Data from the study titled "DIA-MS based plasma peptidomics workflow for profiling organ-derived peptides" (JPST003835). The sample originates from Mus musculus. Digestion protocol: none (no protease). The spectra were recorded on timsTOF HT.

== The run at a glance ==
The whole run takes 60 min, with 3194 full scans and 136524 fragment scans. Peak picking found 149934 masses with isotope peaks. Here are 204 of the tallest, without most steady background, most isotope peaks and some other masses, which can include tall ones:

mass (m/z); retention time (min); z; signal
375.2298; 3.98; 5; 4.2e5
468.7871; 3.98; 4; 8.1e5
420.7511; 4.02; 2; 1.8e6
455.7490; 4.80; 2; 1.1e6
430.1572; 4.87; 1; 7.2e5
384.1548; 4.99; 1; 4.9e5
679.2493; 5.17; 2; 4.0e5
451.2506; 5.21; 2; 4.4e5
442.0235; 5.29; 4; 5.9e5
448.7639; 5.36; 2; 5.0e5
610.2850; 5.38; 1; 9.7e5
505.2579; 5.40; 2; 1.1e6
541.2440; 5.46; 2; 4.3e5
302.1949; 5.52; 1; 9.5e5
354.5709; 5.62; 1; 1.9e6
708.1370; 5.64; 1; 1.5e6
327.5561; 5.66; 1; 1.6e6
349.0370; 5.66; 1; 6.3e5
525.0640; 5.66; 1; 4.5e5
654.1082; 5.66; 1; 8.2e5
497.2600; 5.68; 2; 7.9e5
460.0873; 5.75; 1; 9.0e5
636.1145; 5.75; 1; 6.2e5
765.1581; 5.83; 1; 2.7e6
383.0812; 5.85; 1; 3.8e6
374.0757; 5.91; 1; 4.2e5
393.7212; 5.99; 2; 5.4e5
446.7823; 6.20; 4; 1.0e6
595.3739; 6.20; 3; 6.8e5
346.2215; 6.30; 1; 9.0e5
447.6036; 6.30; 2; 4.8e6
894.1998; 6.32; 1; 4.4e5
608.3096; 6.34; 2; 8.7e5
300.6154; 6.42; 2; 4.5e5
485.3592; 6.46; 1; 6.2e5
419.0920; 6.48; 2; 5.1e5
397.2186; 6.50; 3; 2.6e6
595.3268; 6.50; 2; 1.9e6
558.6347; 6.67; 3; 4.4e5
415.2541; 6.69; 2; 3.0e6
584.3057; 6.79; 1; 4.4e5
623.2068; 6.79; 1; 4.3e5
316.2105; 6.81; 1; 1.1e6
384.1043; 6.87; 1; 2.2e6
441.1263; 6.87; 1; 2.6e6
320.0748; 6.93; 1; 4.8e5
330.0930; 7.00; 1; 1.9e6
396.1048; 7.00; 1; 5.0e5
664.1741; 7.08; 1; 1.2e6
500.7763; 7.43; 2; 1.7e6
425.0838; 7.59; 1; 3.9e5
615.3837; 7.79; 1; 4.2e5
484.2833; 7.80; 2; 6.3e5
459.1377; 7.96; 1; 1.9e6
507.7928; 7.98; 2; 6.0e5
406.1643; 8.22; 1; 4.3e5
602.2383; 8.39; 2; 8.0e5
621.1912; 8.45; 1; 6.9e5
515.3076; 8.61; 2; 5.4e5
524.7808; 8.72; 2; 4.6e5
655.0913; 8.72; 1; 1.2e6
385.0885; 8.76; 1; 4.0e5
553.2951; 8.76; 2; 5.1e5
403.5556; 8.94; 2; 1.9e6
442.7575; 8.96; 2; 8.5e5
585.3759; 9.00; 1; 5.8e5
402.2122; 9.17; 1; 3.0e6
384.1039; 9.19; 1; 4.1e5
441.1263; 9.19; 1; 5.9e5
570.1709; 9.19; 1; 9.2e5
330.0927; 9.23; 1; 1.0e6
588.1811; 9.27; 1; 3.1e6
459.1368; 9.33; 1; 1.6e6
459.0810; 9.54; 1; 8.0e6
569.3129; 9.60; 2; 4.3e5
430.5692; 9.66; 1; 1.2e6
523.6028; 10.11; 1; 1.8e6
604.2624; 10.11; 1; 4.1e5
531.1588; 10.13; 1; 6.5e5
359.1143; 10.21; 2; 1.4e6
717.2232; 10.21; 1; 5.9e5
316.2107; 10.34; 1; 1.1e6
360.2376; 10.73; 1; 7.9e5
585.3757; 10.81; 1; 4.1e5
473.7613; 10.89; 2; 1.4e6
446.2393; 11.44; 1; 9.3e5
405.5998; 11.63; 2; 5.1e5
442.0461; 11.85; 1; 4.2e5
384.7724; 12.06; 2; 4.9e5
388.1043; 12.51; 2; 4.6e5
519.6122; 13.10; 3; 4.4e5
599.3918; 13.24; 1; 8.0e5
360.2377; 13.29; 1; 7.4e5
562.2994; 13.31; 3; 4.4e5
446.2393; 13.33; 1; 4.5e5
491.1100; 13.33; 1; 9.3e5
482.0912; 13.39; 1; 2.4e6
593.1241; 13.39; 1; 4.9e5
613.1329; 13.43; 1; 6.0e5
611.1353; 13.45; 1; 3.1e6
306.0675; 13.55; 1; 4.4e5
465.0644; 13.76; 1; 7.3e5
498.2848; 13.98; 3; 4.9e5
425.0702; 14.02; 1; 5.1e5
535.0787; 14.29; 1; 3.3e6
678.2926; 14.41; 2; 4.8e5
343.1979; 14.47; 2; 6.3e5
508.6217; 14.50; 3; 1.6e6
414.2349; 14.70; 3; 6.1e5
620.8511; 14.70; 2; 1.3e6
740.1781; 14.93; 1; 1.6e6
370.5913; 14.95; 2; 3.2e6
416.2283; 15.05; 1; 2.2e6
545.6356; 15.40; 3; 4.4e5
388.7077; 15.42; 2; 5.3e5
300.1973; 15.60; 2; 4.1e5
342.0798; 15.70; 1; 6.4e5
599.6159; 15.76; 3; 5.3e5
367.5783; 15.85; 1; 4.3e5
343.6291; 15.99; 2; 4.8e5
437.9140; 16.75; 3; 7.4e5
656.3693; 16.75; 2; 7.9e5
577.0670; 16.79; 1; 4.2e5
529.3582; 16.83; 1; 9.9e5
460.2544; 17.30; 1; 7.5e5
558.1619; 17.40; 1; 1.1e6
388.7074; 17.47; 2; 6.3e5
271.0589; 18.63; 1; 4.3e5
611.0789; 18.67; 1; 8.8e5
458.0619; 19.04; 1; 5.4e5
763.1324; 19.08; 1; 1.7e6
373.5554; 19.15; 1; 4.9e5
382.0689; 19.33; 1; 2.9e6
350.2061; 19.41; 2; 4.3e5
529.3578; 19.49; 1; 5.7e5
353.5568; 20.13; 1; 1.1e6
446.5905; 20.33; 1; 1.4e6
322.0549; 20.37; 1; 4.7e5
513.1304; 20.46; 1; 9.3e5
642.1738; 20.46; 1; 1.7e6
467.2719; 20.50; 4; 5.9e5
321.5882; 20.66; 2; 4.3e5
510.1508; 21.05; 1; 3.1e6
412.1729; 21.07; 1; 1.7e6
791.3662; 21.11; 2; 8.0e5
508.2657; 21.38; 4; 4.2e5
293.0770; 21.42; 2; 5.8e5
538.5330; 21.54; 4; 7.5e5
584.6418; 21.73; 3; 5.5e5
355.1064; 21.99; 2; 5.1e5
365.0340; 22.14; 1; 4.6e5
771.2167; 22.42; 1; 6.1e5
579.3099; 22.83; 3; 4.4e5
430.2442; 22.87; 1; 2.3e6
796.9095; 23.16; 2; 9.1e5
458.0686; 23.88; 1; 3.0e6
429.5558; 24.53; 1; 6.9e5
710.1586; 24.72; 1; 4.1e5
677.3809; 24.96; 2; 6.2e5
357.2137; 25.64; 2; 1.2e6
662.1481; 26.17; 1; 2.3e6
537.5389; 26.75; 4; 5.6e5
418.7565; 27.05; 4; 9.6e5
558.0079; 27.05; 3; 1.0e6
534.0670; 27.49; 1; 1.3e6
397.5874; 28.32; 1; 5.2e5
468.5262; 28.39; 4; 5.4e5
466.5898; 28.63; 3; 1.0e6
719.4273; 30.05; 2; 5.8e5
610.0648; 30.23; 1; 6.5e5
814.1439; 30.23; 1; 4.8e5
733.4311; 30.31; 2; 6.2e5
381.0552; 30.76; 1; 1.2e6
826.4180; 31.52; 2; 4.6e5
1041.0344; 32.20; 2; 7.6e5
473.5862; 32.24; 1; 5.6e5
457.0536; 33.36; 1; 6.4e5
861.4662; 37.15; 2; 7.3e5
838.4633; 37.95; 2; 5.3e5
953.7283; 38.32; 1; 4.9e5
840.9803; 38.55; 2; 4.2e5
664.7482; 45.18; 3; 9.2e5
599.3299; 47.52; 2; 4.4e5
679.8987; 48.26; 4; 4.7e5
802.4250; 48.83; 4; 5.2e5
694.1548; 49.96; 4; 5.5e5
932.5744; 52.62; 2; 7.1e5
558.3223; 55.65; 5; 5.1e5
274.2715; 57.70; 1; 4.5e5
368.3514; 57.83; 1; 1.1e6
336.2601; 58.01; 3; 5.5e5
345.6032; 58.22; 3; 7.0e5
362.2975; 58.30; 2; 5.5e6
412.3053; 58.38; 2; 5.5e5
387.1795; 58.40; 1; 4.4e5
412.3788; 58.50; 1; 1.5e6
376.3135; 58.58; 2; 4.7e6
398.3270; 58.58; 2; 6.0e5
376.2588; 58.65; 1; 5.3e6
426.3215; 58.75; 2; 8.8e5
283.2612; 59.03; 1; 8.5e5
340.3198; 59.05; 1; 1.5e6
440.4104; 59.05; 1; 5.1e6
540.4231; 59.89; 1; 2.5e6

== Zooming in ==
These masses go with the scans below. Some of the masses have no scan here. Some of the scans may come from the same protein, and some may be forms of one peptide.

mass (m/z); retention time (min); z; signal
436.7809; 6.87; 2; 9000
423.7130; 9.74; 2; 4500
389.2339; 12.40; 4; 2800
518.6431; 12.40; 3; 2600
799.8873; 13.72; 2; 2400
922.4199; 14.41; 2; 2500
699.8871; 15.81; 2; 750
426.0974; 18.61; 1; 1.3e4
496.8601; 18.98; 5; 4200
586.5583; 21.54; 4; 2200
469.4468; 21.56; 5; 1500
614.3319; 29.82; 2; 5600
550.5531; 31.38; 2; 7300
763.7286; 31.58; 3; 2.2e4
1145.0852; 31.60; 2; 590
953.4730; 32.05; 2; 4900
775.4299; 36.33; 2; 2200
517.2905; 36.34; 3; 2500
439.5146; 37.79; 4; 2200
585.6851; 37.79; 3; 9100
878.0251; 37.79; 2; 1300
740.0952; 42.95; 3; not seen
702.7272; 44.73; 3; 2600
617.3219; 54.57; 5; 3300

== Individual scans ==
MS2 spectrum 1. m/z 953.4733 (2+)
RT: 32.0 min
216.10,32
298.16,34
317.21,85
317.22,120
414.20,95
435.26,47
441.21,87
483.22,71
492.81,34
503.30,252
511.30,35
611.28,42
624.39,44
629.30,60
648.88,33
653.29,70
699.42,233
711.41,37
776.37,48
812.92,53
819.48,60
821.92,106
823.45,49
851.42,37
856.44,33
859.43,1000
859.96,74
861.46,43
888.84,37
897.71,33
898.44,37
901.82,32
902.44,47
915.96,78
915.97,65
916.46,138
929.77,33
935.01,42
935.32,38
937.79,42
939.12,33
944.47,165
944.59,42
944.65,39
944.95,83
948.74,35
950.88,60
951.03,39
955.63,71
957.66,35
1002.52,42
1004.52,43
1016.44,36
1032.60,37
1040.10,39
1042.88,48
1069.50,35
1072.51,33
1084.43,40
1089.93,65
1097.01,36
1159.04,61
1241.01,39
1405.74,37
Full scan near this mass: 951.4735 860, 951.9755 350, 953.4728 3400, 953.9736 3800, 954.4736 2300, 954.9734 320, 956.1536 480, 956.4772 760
Proposed peptides:
- STPQSQFQESSPVWKLG (99%)
Marked peaks: internal QS = 216.10, y3 = 317.22, b4 = 414.20, internal PQSQ = 441.21, b5-18 = 483.22, y4 = 503.30, internal PVWK = 511.30, b6-18 = 611.28, internal PVWKL = 624.39, b6 = 629.30, y6 = 699.42, b7 = 776.37, y8-17 = 856.44, y15^2 = 859.43, b16^2 = 915.96, b16^2 isotope = 916.46, precursor-18^2 = 944.47, precursor-17^2 = 944.95, y9 = 1002.52, b9-17 = 1016.44

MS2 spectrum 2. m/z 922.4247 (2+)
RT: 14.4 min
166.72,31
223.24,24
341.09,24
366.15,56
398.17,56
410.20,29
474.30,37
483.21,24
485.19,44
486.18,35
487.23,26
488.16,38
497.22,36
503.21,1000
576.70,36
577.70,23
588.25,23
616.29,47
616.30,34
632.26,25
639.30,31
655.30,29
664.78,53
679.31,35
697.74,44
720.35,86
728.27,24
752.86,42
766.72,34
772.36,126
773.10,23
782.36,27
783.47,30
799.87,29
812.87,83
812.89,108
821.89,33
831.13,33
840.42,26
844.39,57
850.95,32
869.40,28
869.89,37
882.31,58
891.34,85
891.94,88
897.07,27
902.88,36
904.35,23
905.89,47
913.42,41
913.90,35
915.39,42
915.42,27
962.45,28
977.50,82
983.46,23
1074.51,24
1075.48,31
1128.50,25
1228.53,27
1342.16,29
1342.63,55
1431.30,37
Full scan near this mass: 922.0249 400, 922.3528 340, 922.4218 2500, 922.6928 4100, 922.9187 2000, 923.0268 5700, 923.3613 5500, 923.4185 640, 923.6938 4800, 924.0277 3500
Proposed peptides:
- ASSERGPSPEETLPGQDS (90%)
Marked peaks: internal PGQD = 398.17, y5-18 = 485.19, y5-17 = 486.18, y5 = 503.21, y6 = 616.29, b8 = 772.36, y15^2 = 799.87, b9 = 869.40, b17^2 = 869.89, precursor-18^2 = 913.42, precursor-17^2 = 913.90, b12 = 1228.53

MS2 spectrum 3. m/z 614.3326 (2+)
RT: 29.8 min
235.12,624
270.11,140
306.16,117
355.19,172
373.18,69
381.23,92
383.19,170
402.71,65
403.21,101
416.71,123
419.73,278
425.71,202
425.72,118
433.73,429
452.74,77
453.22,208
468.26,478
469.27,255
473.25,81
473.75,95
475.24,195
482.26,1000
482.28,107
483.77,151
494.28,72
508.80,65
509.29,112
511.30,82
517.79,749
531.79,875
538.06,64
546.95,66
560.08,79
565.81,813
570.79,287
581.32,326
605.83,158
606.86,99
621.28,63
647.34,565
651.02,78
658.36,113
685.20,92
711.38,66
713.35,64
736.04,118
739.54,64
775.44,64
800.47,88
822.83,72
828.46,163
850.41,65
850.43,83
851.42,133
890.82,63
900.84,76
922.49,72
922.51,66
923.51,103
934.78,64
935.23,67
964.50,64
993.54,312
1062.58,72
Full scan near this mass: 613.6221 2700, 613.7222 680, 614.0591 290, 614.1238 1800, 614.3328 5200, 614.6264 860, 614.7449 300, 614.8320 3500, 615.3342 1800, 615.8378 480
Proposed peptides:
- PHAFKPGDLVF (99%)
Marked peaks: b2 = 235.12, b3 = 306.16, internal PGDL = 383.19, b8-18^2 = 416.71, b8^2 = 425.71, b4 = 453.22, b9-18^2 = 473.25, b9-17^2 = 473.75, b9^2 = 482.26, b10^2 = 531.79, y10^2 = 565.81, b5 = 581.32, y6 = 647.34, y7 = 775.44, b8 = 850.41, y8 = 922.51, y9 = 993.54, b10 = 1062.58

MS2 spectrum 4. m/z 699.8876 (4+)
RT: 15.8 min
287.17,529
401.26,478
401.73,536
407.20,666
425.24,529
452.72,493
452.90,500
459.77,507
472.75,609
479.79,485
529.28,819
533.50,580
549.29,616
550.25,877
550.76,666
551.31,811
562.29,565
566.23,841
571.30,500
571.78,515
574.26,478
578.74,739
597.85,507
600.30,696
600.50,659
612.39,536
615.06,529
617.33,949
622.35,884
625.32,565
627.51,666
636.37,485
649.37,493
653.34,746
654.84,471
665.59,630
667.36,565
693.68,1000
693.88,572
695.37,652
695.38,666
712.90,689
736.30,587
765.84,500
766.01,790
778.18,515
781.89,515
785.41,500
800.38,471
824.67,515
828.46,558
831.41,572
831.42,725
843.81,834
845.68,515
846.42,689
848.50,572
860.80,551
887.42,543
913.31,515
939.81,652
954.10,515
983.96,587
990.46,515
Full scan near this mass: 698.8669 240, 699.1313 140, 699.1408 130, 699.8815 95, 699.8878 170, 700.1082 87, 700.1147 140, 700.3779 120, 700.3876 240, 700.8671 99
Proposed peptides: unassigned

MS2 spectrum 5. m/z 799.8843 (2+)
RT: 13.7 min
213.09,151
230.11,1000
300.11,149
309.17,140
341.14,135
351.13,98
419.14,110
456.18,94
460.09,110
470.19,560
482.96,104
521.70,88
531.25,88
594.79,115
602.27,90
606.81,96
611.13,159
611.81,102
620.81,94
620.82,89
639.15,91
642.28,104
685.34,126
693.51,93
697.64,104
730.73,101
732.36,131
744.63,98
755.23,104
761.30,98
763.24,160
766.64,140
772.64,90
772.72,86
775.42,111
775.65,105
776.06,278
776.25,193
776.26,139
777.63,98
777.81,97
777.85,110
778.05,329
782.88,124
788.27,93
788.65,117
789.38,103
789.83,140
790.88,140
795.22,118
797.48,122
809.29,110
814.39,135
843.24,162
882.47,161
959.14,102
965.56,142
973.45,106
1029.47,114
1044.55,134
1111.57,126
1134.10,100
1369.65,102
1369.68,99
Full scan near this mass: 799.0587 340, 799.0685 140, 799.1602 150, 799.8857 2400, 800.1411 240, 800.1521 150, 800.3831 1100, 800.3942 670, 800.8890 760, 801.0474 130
Proposed peptides:
- DPSSTPTKALNGAEPN (90%)
Marked peaks: b2 = 213.09, y2 = 230.11, b3 = 300.11, y3-18 = 341.14, b5-18 = 470.19, y12^2 = 606.81, b13-18^2 = 611.81, b13^2 = 620.81, b14^2 = 685.34, precursor-18^2 = 790.88, b8 = 814.39, y11 = 1111.57, b14 = 1369.65

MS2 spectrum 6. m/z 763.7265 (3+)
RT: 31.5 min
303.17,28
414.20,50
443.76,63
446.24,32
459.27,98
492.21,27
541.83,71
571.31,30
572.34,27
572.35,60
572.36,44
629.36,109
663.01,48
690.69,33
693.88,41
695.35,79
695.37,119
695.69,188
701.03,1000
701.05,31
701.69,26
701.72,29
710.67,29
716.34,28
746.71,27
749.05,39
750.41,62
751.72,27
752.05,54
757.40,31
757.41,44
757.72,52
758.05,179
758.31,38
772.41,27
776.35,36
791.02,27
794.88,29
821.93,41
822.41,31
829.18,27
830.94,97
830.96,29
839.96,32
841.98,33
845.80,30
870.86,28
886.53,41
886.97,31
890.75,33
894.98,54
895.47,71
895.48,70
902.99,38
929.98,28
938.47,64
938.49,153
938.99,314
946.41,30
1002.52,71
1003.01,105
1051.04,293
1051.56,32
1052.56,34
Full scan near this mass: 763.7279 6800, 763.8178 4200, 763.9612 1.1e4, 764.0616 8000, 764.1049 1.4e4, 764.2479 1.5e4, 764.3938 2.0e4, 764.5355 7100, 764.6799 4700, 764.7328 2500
Relative to scan 1, this peptide measures about 383.23 Da heavier. Recurring here: scan 1's b4 and b7. Moved by the same mass, divided by the ion's charge: that scan's y4 to 886.53 (y7 here), y15^2 to 1051.04 (y18^2 here).
Proposed peptides:
- STPQSQFQESSPVWKLGRLN (99%)
Marked peaks: b4 = 414.20, y7^2 = 443.76, y4 = 459.27, y9^2 = 541.83, y5 = 572.35, y18^3 = 701.03, internal PQSQFQ = 716.34, y13^2 = 757.41, precursor-18^3 = 757.72, precursor-17^3 = 758.05, b7 = 776.35, y14-18^2 = 821.93, y14^2 = 830.94, y7 = 886.53, y15^2 = 894.98, y15^2 isotope = 895.48, y16-17^2 = 929.98, y16^2 = 938.49, y17^2 = 1002.52, y18^2 = 1051.04

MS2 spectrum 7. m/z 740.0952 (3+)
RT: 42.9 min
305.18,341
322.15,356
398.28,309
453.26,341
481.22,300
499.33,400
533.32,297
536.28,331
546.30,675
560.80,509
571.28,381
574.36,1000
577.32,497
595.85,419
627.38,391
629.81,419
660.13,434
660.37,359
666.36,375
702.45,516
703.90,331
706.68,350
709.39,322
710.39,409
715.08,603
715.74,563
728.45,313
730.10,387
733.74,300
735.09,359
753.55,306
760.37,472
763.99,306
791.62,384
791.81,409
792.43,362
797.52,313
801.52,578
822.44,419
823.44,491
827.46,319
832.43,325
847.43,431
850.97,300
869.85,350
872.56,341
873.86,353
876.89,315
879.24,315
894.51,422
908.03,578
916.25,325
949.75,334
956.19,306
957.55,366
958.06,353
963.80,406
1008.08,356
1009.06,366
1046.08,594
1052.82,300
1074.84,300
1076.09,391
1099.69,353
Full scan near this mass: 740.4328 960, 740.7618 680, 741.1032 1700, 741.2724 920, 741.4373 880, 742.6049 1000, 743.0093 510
Proposed peptides:
- KMFGIDKDAIVQAVKGLVTKG (90%)
Marked peaks: y3 = 305.18, y5-18 = 499.33, y6 = 574.36, b5 = 577.32, y7 = 702.45, b13^2 = 709.39, y8 = 801.52, y9 = 872.56, b17^2 = 908.03, b18^2 = 957.55, b19^2 = 1008.08, y11 = 1099.69

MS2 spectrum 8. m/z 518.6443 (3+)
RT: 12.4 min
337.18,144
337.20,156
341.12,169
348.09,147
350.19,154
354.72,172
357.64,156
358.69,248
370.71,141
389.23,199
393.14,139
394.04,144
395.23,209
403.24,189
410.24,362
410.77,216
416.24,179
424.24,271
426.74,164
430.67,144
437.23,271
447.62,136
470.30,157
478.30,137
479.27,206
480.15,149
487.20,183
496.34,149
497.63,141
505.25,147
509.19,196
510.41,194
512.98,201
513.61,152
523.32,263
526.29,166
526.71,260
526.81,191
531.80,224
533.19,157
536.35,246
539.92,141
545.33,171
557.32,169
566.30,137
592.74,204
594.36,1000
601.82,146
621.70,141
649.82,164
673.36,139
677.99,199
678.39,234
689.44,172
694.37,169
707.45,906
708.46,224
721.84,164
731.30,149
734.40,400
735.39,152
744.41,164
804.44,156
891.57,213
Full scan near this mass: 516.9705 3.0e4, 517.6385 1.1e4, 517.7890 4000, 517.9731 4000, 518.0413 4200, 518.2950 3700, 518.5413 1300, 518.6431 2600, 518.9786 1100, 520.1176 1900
Proposed peptides:
- AKHQPTAIIAKTFK (99%)
Marked peaks: b3 = 337.20, b7-18^2 = 358.69, y3 = 395.23, y7^2 = 410.77, b8^2 = 424.24, precursor-17^3 = 512.98, y4 = 523.32, y10^2 = 545.33, y5 = 594.36, y6-18 = 689.44, y6 = 707.45, b7 = 734.40, y8 = 891.57

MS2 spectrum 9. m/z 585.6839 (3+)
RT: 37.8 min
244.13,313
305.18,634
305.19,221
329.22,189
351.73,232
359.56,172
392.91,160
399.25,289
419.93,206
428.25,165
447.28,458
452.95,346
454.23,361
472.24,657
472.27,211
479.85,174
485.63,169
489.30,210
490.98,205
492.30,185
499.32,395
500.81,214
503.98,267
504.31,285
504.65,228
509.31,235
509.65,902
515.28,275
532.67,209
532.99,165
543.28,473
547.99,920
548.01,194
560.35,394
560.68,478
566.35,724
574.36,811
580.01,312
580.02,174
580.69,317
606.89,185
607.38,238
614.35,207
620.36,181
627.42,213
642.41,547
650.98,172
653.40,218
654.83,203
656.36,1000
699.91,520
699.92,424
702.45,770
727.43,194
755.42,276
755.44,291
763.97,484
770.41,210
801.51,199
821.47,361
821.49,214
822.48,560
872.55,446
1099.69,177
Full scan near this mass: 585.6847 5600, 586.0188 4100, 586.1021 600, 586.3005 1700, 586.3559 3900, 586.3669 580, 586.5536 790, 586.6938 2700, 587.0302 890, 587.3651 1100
Relative to scan 7, the neutral mass is about 463.23 Da lighter. The peaks in common include that scan's y3, y6, y7, y8, y9 and y11.
Proposed peptides:
- IDKDAIVQAVKGLVTKG (99%)
Marked peaks: internal DK = 244.13, y3 = 305.18, a3 = 329.22, y7^2 = 351.73, internal KDAI = 428.25, b4-18 = 454.23, b4 = 472.24, y10-17^2 = 492.30, y5-18 = 499.32, y10^2 = 500.81, a5 = 515.28, b5 = 543.28, y16^3 = 547.99, y6 = 574.36, precursor-17^3 = 580.01, y12^2 = 606.89, y12^2 isotope = 607.38, y13^2 = 642.41, b6 = 656.36, y14^2 = 699.92, y7 = 702.45, a7 = 727.43, b7 = 755.44, y15^2 = 763.97, y8 = 801.51, y16^2 = 821.47, y9 = 872.55, y11 = 1099.69

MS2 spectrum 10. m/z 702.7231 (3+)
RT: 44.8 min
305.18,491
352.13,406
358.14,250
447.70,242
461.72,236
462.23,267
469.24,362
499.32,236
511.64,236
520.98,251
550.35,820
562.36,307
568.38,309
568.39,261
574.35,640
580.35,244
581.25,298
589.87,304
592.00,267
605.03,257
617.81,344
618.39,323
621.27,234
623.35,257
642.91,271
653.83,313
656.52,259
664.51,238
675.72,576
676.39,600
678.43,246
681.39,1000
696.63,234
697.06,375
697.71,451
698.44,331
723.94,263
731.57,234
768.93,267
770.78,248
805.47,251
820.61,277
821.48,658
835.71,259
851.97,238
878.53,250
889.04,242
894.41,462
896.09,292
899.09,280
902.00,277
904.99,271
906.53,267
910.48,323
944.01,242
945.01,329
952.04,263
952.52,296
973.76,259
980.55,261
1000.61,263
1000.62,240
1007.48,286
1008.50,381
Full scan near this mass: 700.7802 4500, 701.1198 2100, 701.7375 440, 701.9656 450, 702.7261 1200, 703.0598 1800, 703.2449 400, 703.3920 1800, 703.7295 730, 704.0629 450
Relative to scan 7, this peptide measures about 112.12 Da lighter. Recurring here: that scan's y3 and y6. Moved by the same mass, divided by the ion's charge: scan 7's b17^2 to 851.97 (b16^2 here), b19^2 to 952.04 (b18^2 here).
Proposed peptides:
- M(+15.99)FGIDKDAIVQAVKGLVTKG (99%)
Marked peaks: y3 = 305.18, b3 = 352.13, b8^2 = 447.70, y5-18 = 499.32, y11^2 = 550.35, y6 = 574.35, b11^2 = 617.81, precursor-64^3 = 681.39, precursor-17^3 = 697.06, y16^2 = 821.48, b16^2 = 851.97, b8 = 894.41, y18^2 = 906.53, b18^2 = 952.04, y10 = 1000.61, b9 = 1007.48

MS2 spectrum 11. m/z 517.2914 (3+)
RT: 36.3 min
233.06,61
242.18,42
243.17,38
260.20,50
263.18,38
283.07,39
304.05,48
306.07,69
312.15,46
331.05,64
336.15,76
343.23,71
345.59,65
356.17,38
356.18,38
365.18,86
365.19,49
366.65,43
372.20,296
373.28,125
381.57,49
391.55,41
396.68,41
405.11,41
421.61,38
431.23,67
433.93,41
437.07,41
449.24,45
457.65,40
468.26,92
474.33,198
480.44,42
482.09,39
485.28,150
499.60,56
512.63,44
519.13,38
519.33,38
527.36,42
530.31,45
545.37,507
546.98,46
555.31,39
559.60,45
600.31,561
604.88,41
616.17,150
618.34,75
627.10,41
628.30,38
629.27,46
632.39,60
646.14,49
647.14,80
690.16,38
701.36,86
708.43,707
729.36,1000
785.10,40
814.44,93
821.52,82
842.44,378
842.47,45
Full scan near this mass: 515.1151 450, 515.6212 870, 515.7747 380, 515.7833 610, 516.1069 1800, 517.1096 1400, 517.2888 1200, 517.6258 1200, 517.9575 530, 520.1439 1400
Proposed peptides:
- RSQIDELYATIKI (99%)
Marked peaks: y2-17 = 243.17, y2 = 260.20, internal YAT = 336.15, internal TIK = 343.23, b6-18^2 = 356.17, b6^2 = 365.18, b3 = 372.20, y3 = 373.28, internal LYAT = 449.24, b4-17 = 468.26, y4 = 474.33, b4 = 485.28, y5-18 = 527.36, y5 = 545.37, b5 = 600.31, a6 = 701.36, y6 = 708.43, b6 = 729.36, a7 = 814.44, y7 = 821.52, b7 = 842.44

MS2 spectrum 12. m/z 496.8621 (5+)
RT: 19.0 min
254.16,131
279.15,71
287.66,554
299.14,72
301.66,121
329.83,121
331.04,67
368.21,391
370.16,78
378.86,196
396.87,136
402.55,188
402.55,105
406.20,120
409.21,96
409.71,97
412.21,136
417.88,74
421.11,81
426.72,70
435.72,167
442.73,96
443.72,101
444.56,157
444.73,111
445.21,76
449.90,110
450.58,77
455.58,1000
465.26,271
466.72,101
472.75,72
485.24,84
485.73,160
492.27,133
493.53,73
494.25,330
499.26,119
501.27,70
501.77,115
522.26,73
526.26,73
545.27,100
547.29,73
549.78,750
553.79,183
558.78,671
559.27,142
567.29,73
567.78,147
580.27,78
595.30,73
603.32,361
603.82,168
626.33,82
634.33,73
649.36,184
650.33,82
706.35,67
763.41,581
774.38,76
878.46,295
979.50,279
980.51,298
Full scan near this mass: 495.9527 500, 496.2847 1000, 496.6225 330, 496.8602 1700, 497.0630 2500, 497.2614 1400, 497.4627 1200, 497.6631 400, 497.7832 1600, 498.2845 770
Proposed peptides:
- HTMRYKALDPRNPHNDRFVL (99%)
Marked peaks: internal PRN = 368.21, b3 = 370.16, b6^2 = 409.21, b6^2 isotope = 409.71, b7-18^2 = 435.72, b7^2 = 444.73, y11^3 = 455.58, internal PRNP = 465.26, b8-18^2 = 492.27, y8^2 = 499.26, b8^2 = 501.27, b4 = 526.26, y9-18^2 = 547.29, b9-18^2 = 549.78, b9^2 = 558.78, y10^2 = 634.33, y5 = 649.36, y6 = 763.41, y8-18 = 979.50, y8-17 = 980.51

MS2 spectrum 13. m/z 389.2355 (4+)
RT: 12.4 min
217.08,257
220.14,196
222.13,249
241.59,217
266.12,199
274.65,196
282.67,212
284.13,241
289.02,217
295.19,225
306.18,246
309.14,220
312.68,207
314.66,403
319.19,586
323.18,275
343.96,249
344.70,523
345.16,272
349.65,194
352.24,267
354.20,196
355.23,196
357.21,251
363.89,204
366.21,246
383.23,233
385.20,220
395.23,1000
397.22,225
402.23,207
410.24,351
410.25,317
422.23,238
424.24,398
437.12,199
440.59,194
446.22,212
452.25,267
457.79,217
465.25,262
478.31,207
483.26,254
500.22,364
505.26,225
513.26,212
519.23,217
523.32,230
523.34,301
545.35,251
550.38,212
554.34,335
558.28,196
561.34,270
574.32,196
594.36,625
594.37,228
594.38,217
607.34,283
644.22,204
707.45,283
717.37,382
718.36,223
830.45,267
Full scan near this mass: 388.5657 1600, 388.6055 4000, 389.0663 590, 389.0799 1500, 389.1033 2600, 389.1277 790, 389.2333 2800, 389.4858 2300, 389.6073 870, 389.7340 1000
The same neutral mass as scan 8, at another charge and at about the same time. The peaks in common include scan 8's b8^2, y3, y4, y5 and y6.
Proposed peptides:
- AKHQPTAIIAKTFK (90%)
Marked peaks: b3-18 = 319.19, b6-18^2 = 323.18, y10^3 = 363.89, internal PTAI = 383.23, y3 = 395.23, b8^2 = 424.24, y4 = 523.32, y5 = 594.36, y6 = 707.45, b7-17 = 717.37, b8-17 = 830.45

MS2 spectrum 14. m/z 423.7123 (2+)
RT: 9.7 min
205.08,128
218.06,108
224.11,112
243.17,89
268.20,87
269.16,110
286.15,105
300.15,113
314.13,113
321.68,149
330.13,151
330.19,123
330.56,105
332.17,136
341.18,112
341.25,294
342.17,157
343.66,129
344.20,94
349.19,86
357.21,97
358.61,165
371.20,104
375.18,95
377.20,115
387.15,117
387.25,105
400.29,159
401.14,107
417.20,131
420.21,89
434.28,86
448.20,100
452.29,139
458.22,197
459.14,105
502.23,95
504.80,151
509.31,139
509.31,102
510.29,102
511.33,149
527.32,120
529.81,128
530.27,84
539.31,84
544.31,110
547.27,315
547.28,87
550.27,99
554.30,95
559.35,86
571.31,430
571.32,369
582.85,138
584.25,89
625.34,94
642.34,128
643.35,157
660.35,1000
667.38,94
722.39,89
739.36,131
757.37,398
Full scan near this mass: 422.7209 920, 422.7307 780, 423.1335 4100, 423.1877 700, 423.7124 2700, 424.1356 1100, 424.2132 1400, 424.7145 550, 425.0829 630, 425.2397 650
Proposed peptides:
- GEIKVDDA (90%)
Marked peaks: y2 = 205.08, b3 = 300.15, internal VDD = 330.13, internal IKV = 341.25, internal KVDD = 458.22, b5-18 = 509.31, b5-17 = 510.29, b5 = 527.32, y5 = 547.27, b6 = 642.34, y6 = 660.35, b7-18 = 739.36, b7 = 757.37

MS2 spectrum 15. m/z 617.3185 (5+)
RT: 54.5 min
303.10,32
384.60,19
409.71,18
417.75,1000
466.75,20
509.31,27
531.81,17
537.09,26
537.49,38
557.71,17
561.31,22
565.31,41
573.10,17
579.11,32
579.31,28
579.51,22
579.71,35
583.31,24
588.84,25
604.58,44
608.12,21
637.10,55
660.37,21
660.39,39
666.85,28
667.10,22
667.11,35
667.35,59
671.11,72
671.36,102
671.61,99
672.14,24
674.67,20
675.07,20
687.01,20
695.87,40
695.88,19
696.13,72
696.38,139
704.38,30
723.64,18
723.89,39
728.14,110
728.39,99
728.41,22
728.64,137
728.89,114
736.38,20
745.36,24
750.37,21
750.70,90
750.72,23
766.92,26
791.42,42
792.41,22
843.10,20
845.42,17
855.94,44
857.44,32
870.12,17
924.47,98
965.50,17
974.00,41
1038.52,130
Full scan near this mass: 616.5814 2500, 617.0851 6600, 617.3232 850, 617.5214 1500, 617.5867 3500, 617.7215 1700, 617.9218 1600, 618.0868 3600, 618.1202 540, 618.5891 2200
Proposed peptides:
- (+42.01)-MEVHELFRYFRMPELIDIRQYVR (60%)
Marked peaks: b2 = 303.10, y6^2 = 417.75, y7-17^2 = 466.75, y8^2 = 531.81, y20^5 = 537.09, internal IRQY = 561.31, y4 = 565.31, y5-17 = 704.38, b17^3 = 750.37, y12^2 = 766.92

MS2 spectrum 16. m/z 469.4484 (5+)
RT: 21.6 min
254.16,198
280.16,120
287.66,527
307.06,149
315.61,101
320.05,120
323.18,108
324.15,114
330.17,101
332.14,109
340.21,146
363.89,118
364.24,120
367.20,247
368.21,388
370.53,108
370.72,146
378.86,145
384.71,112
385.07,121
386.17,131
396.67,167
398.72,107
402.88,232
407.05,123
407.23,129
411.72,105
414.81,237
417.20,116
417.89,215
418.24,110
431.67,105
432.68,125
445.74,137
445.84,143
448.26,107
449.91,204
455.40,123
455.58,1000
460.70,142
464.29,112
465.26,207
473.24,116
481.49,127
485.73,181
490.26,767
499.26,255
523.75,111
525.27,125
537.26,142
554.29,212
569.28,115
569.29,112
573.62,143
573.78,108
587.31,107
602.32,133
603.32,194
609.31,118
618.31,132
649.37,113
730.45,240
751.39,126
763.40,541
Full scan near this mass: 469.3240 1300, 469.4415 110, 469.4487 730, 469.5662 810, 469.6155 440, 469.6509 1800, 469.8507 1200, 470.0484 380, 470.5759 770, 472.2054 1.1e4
Compared with scan 12, this peptide measures about 137.07 Da lighter. The peaks in common include scan 12's y5, y6, y8^2 and y11^3. Moved by the same mass, divided by the ion's charge: that scan's b9^2 to 490.26 (b8^2 here).
Proposed peptides:
- TMRYKALDPRNPHNDRFVL (90%)
Marked peaks: b6-18^2 = 367.20, internal RYK = 448.26, y11^3 = 455.58, internal PRNP = 465.26, b8^2 = 490.26, y8^2 = 499.26, internal PRNPH = 602.32, y5 = 649.37, b6 = 751.39, y6 = 763.40

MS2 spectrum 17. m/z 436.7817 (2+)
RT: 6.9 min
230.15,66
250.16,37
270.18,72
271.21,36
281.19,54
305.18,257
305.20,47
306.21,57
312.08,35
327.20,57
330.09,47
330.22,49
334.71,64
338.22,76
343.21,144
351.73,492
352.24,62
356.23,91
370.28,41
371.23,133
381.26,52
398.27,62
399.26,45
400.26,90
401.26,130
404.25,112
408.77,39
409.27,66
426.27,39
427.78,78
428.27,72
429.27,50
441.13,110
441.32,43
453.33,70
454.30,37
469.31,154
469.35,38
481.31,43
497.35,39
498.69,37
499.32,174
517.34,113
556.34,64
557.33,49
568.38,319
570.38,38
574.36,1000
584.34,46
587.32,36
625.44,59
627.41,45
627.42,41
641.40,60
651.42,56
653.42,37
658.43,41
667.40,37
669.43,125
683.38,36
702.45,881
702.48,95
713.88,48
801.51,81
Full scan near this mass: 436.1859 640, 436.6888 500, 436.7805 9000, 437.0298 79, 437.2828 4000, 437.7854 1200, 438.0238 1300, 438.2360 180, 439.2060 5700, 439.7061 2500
Compared with scan 9, the neutral mass is about 882.48 Da lighter. Shared peaks include scan 9's y3, y6, y7, y7^2 and y8.
Proposed peptides:
- AVKGLVTKG (99%)
Marked peaks: internal GLV = 270.18, a3 = 271.21, b3-18 = 281.19, y3 = 305.18, b4-18 = 338.22, y7-17^2 = 343.21, y7^2 = 351.73, b4 = 356.23, internal GLVT = 371.23, internal VKGL = 398.27, b8^2 = 399.26, y8^2 = 401.26, y4 = 404.25, precursor-18^2 = 427.78, precursor-17^2 = 428.27, a5 = 441.32, b5 = 469.31, y5-18 = 499.32, y5 = 517.34, y6-18 = 556.34, y6-17 = 557.33, b6 = 568.38, y6 = 574.36, b7-18 = 651.42, b7 = 669.43, y7 = 702.45, y8 = 801.51

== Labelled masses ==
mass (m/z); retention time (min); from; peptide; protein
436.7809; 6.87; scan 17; AVKGLVTKG; Tkt
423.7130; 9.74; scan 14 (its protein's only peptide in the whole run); GEIKVDDA; Ndufs2 (rests on one peptide)
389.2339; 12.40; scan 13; AKHQPTAIIAKTFK; Tkt
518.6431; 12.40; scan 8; AKHQPTAIIAKTFK; Tkt
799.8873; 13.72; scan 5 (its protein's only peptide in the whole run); DPSSTPTKALNGAEPN; Lamtor1 (rests on one peptide)
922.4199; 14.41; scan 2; ASSERGPSPEETLPGQDS; Clpb
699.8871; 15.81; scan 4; unlabelled; -
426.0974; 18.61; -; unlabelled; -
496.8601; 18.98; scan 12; HTMRYKALDPRNPHNDRFVL; Tkt
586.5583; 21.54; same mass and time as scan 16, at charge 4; TMRYKALDPRNPHNDRFVL; Tkt
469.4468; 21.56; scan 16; TMRYKALDPRNPHNDRFVL; Tkt
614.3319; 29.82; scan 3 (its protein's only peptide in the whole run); PHAFKPGDLVF; Hdgfl2 (rests on one peptide)
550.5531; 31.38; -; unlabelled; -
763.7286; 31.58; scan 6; STPQSQFQESSPVWKLGRLN; Mcee
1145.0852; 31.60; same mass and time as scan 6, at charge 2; STPQSQFQESSPVWKLGRLN; Mcee
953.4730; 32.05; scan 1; STPQSQFQESSPVWKLG; Mcee
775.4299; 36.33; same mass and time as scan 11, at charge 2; RSQIDELYATIKI; Acsl1
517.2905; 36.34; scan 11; RSQIDELYATIKI; Acsl1
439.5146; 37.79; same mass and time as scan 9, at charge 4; IDKDAIVQAVKGLVTKG; Tkt
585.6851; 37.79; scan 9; IDKDAIVQAVKGLVTKG; Tkt
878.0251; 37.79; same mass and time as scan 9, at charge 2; IDKDAIVQAVKGLVTKG; Tkt
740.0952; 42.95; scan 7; KMFGIDKDAIVQAVKGLVTKG; Tkt
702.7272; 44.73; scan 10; M(+15.99)FGIDKDAIVQAVKGLVTKG; Tkt
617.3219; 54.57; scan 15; (+42.01)-MEVHELFRYFRMPELIDIRQYVR (uncertain); Acsl1, if the peptide is right

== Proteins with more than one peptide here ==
- Scans 1 and 6: 2 peptides of Methylmalonyl-CoA epimerase, mitochondrial (Mcee, Q9D1I5). These scans cover residues 32-51 of its 178 residues.
- Scans 7, 8, 9, 10, 12, 13, 16 and 17: 7 peptides of Transketolase (Tkt, P40142). These scans cover residues 54-73, 231-244 and 603-623 of its 623 residues.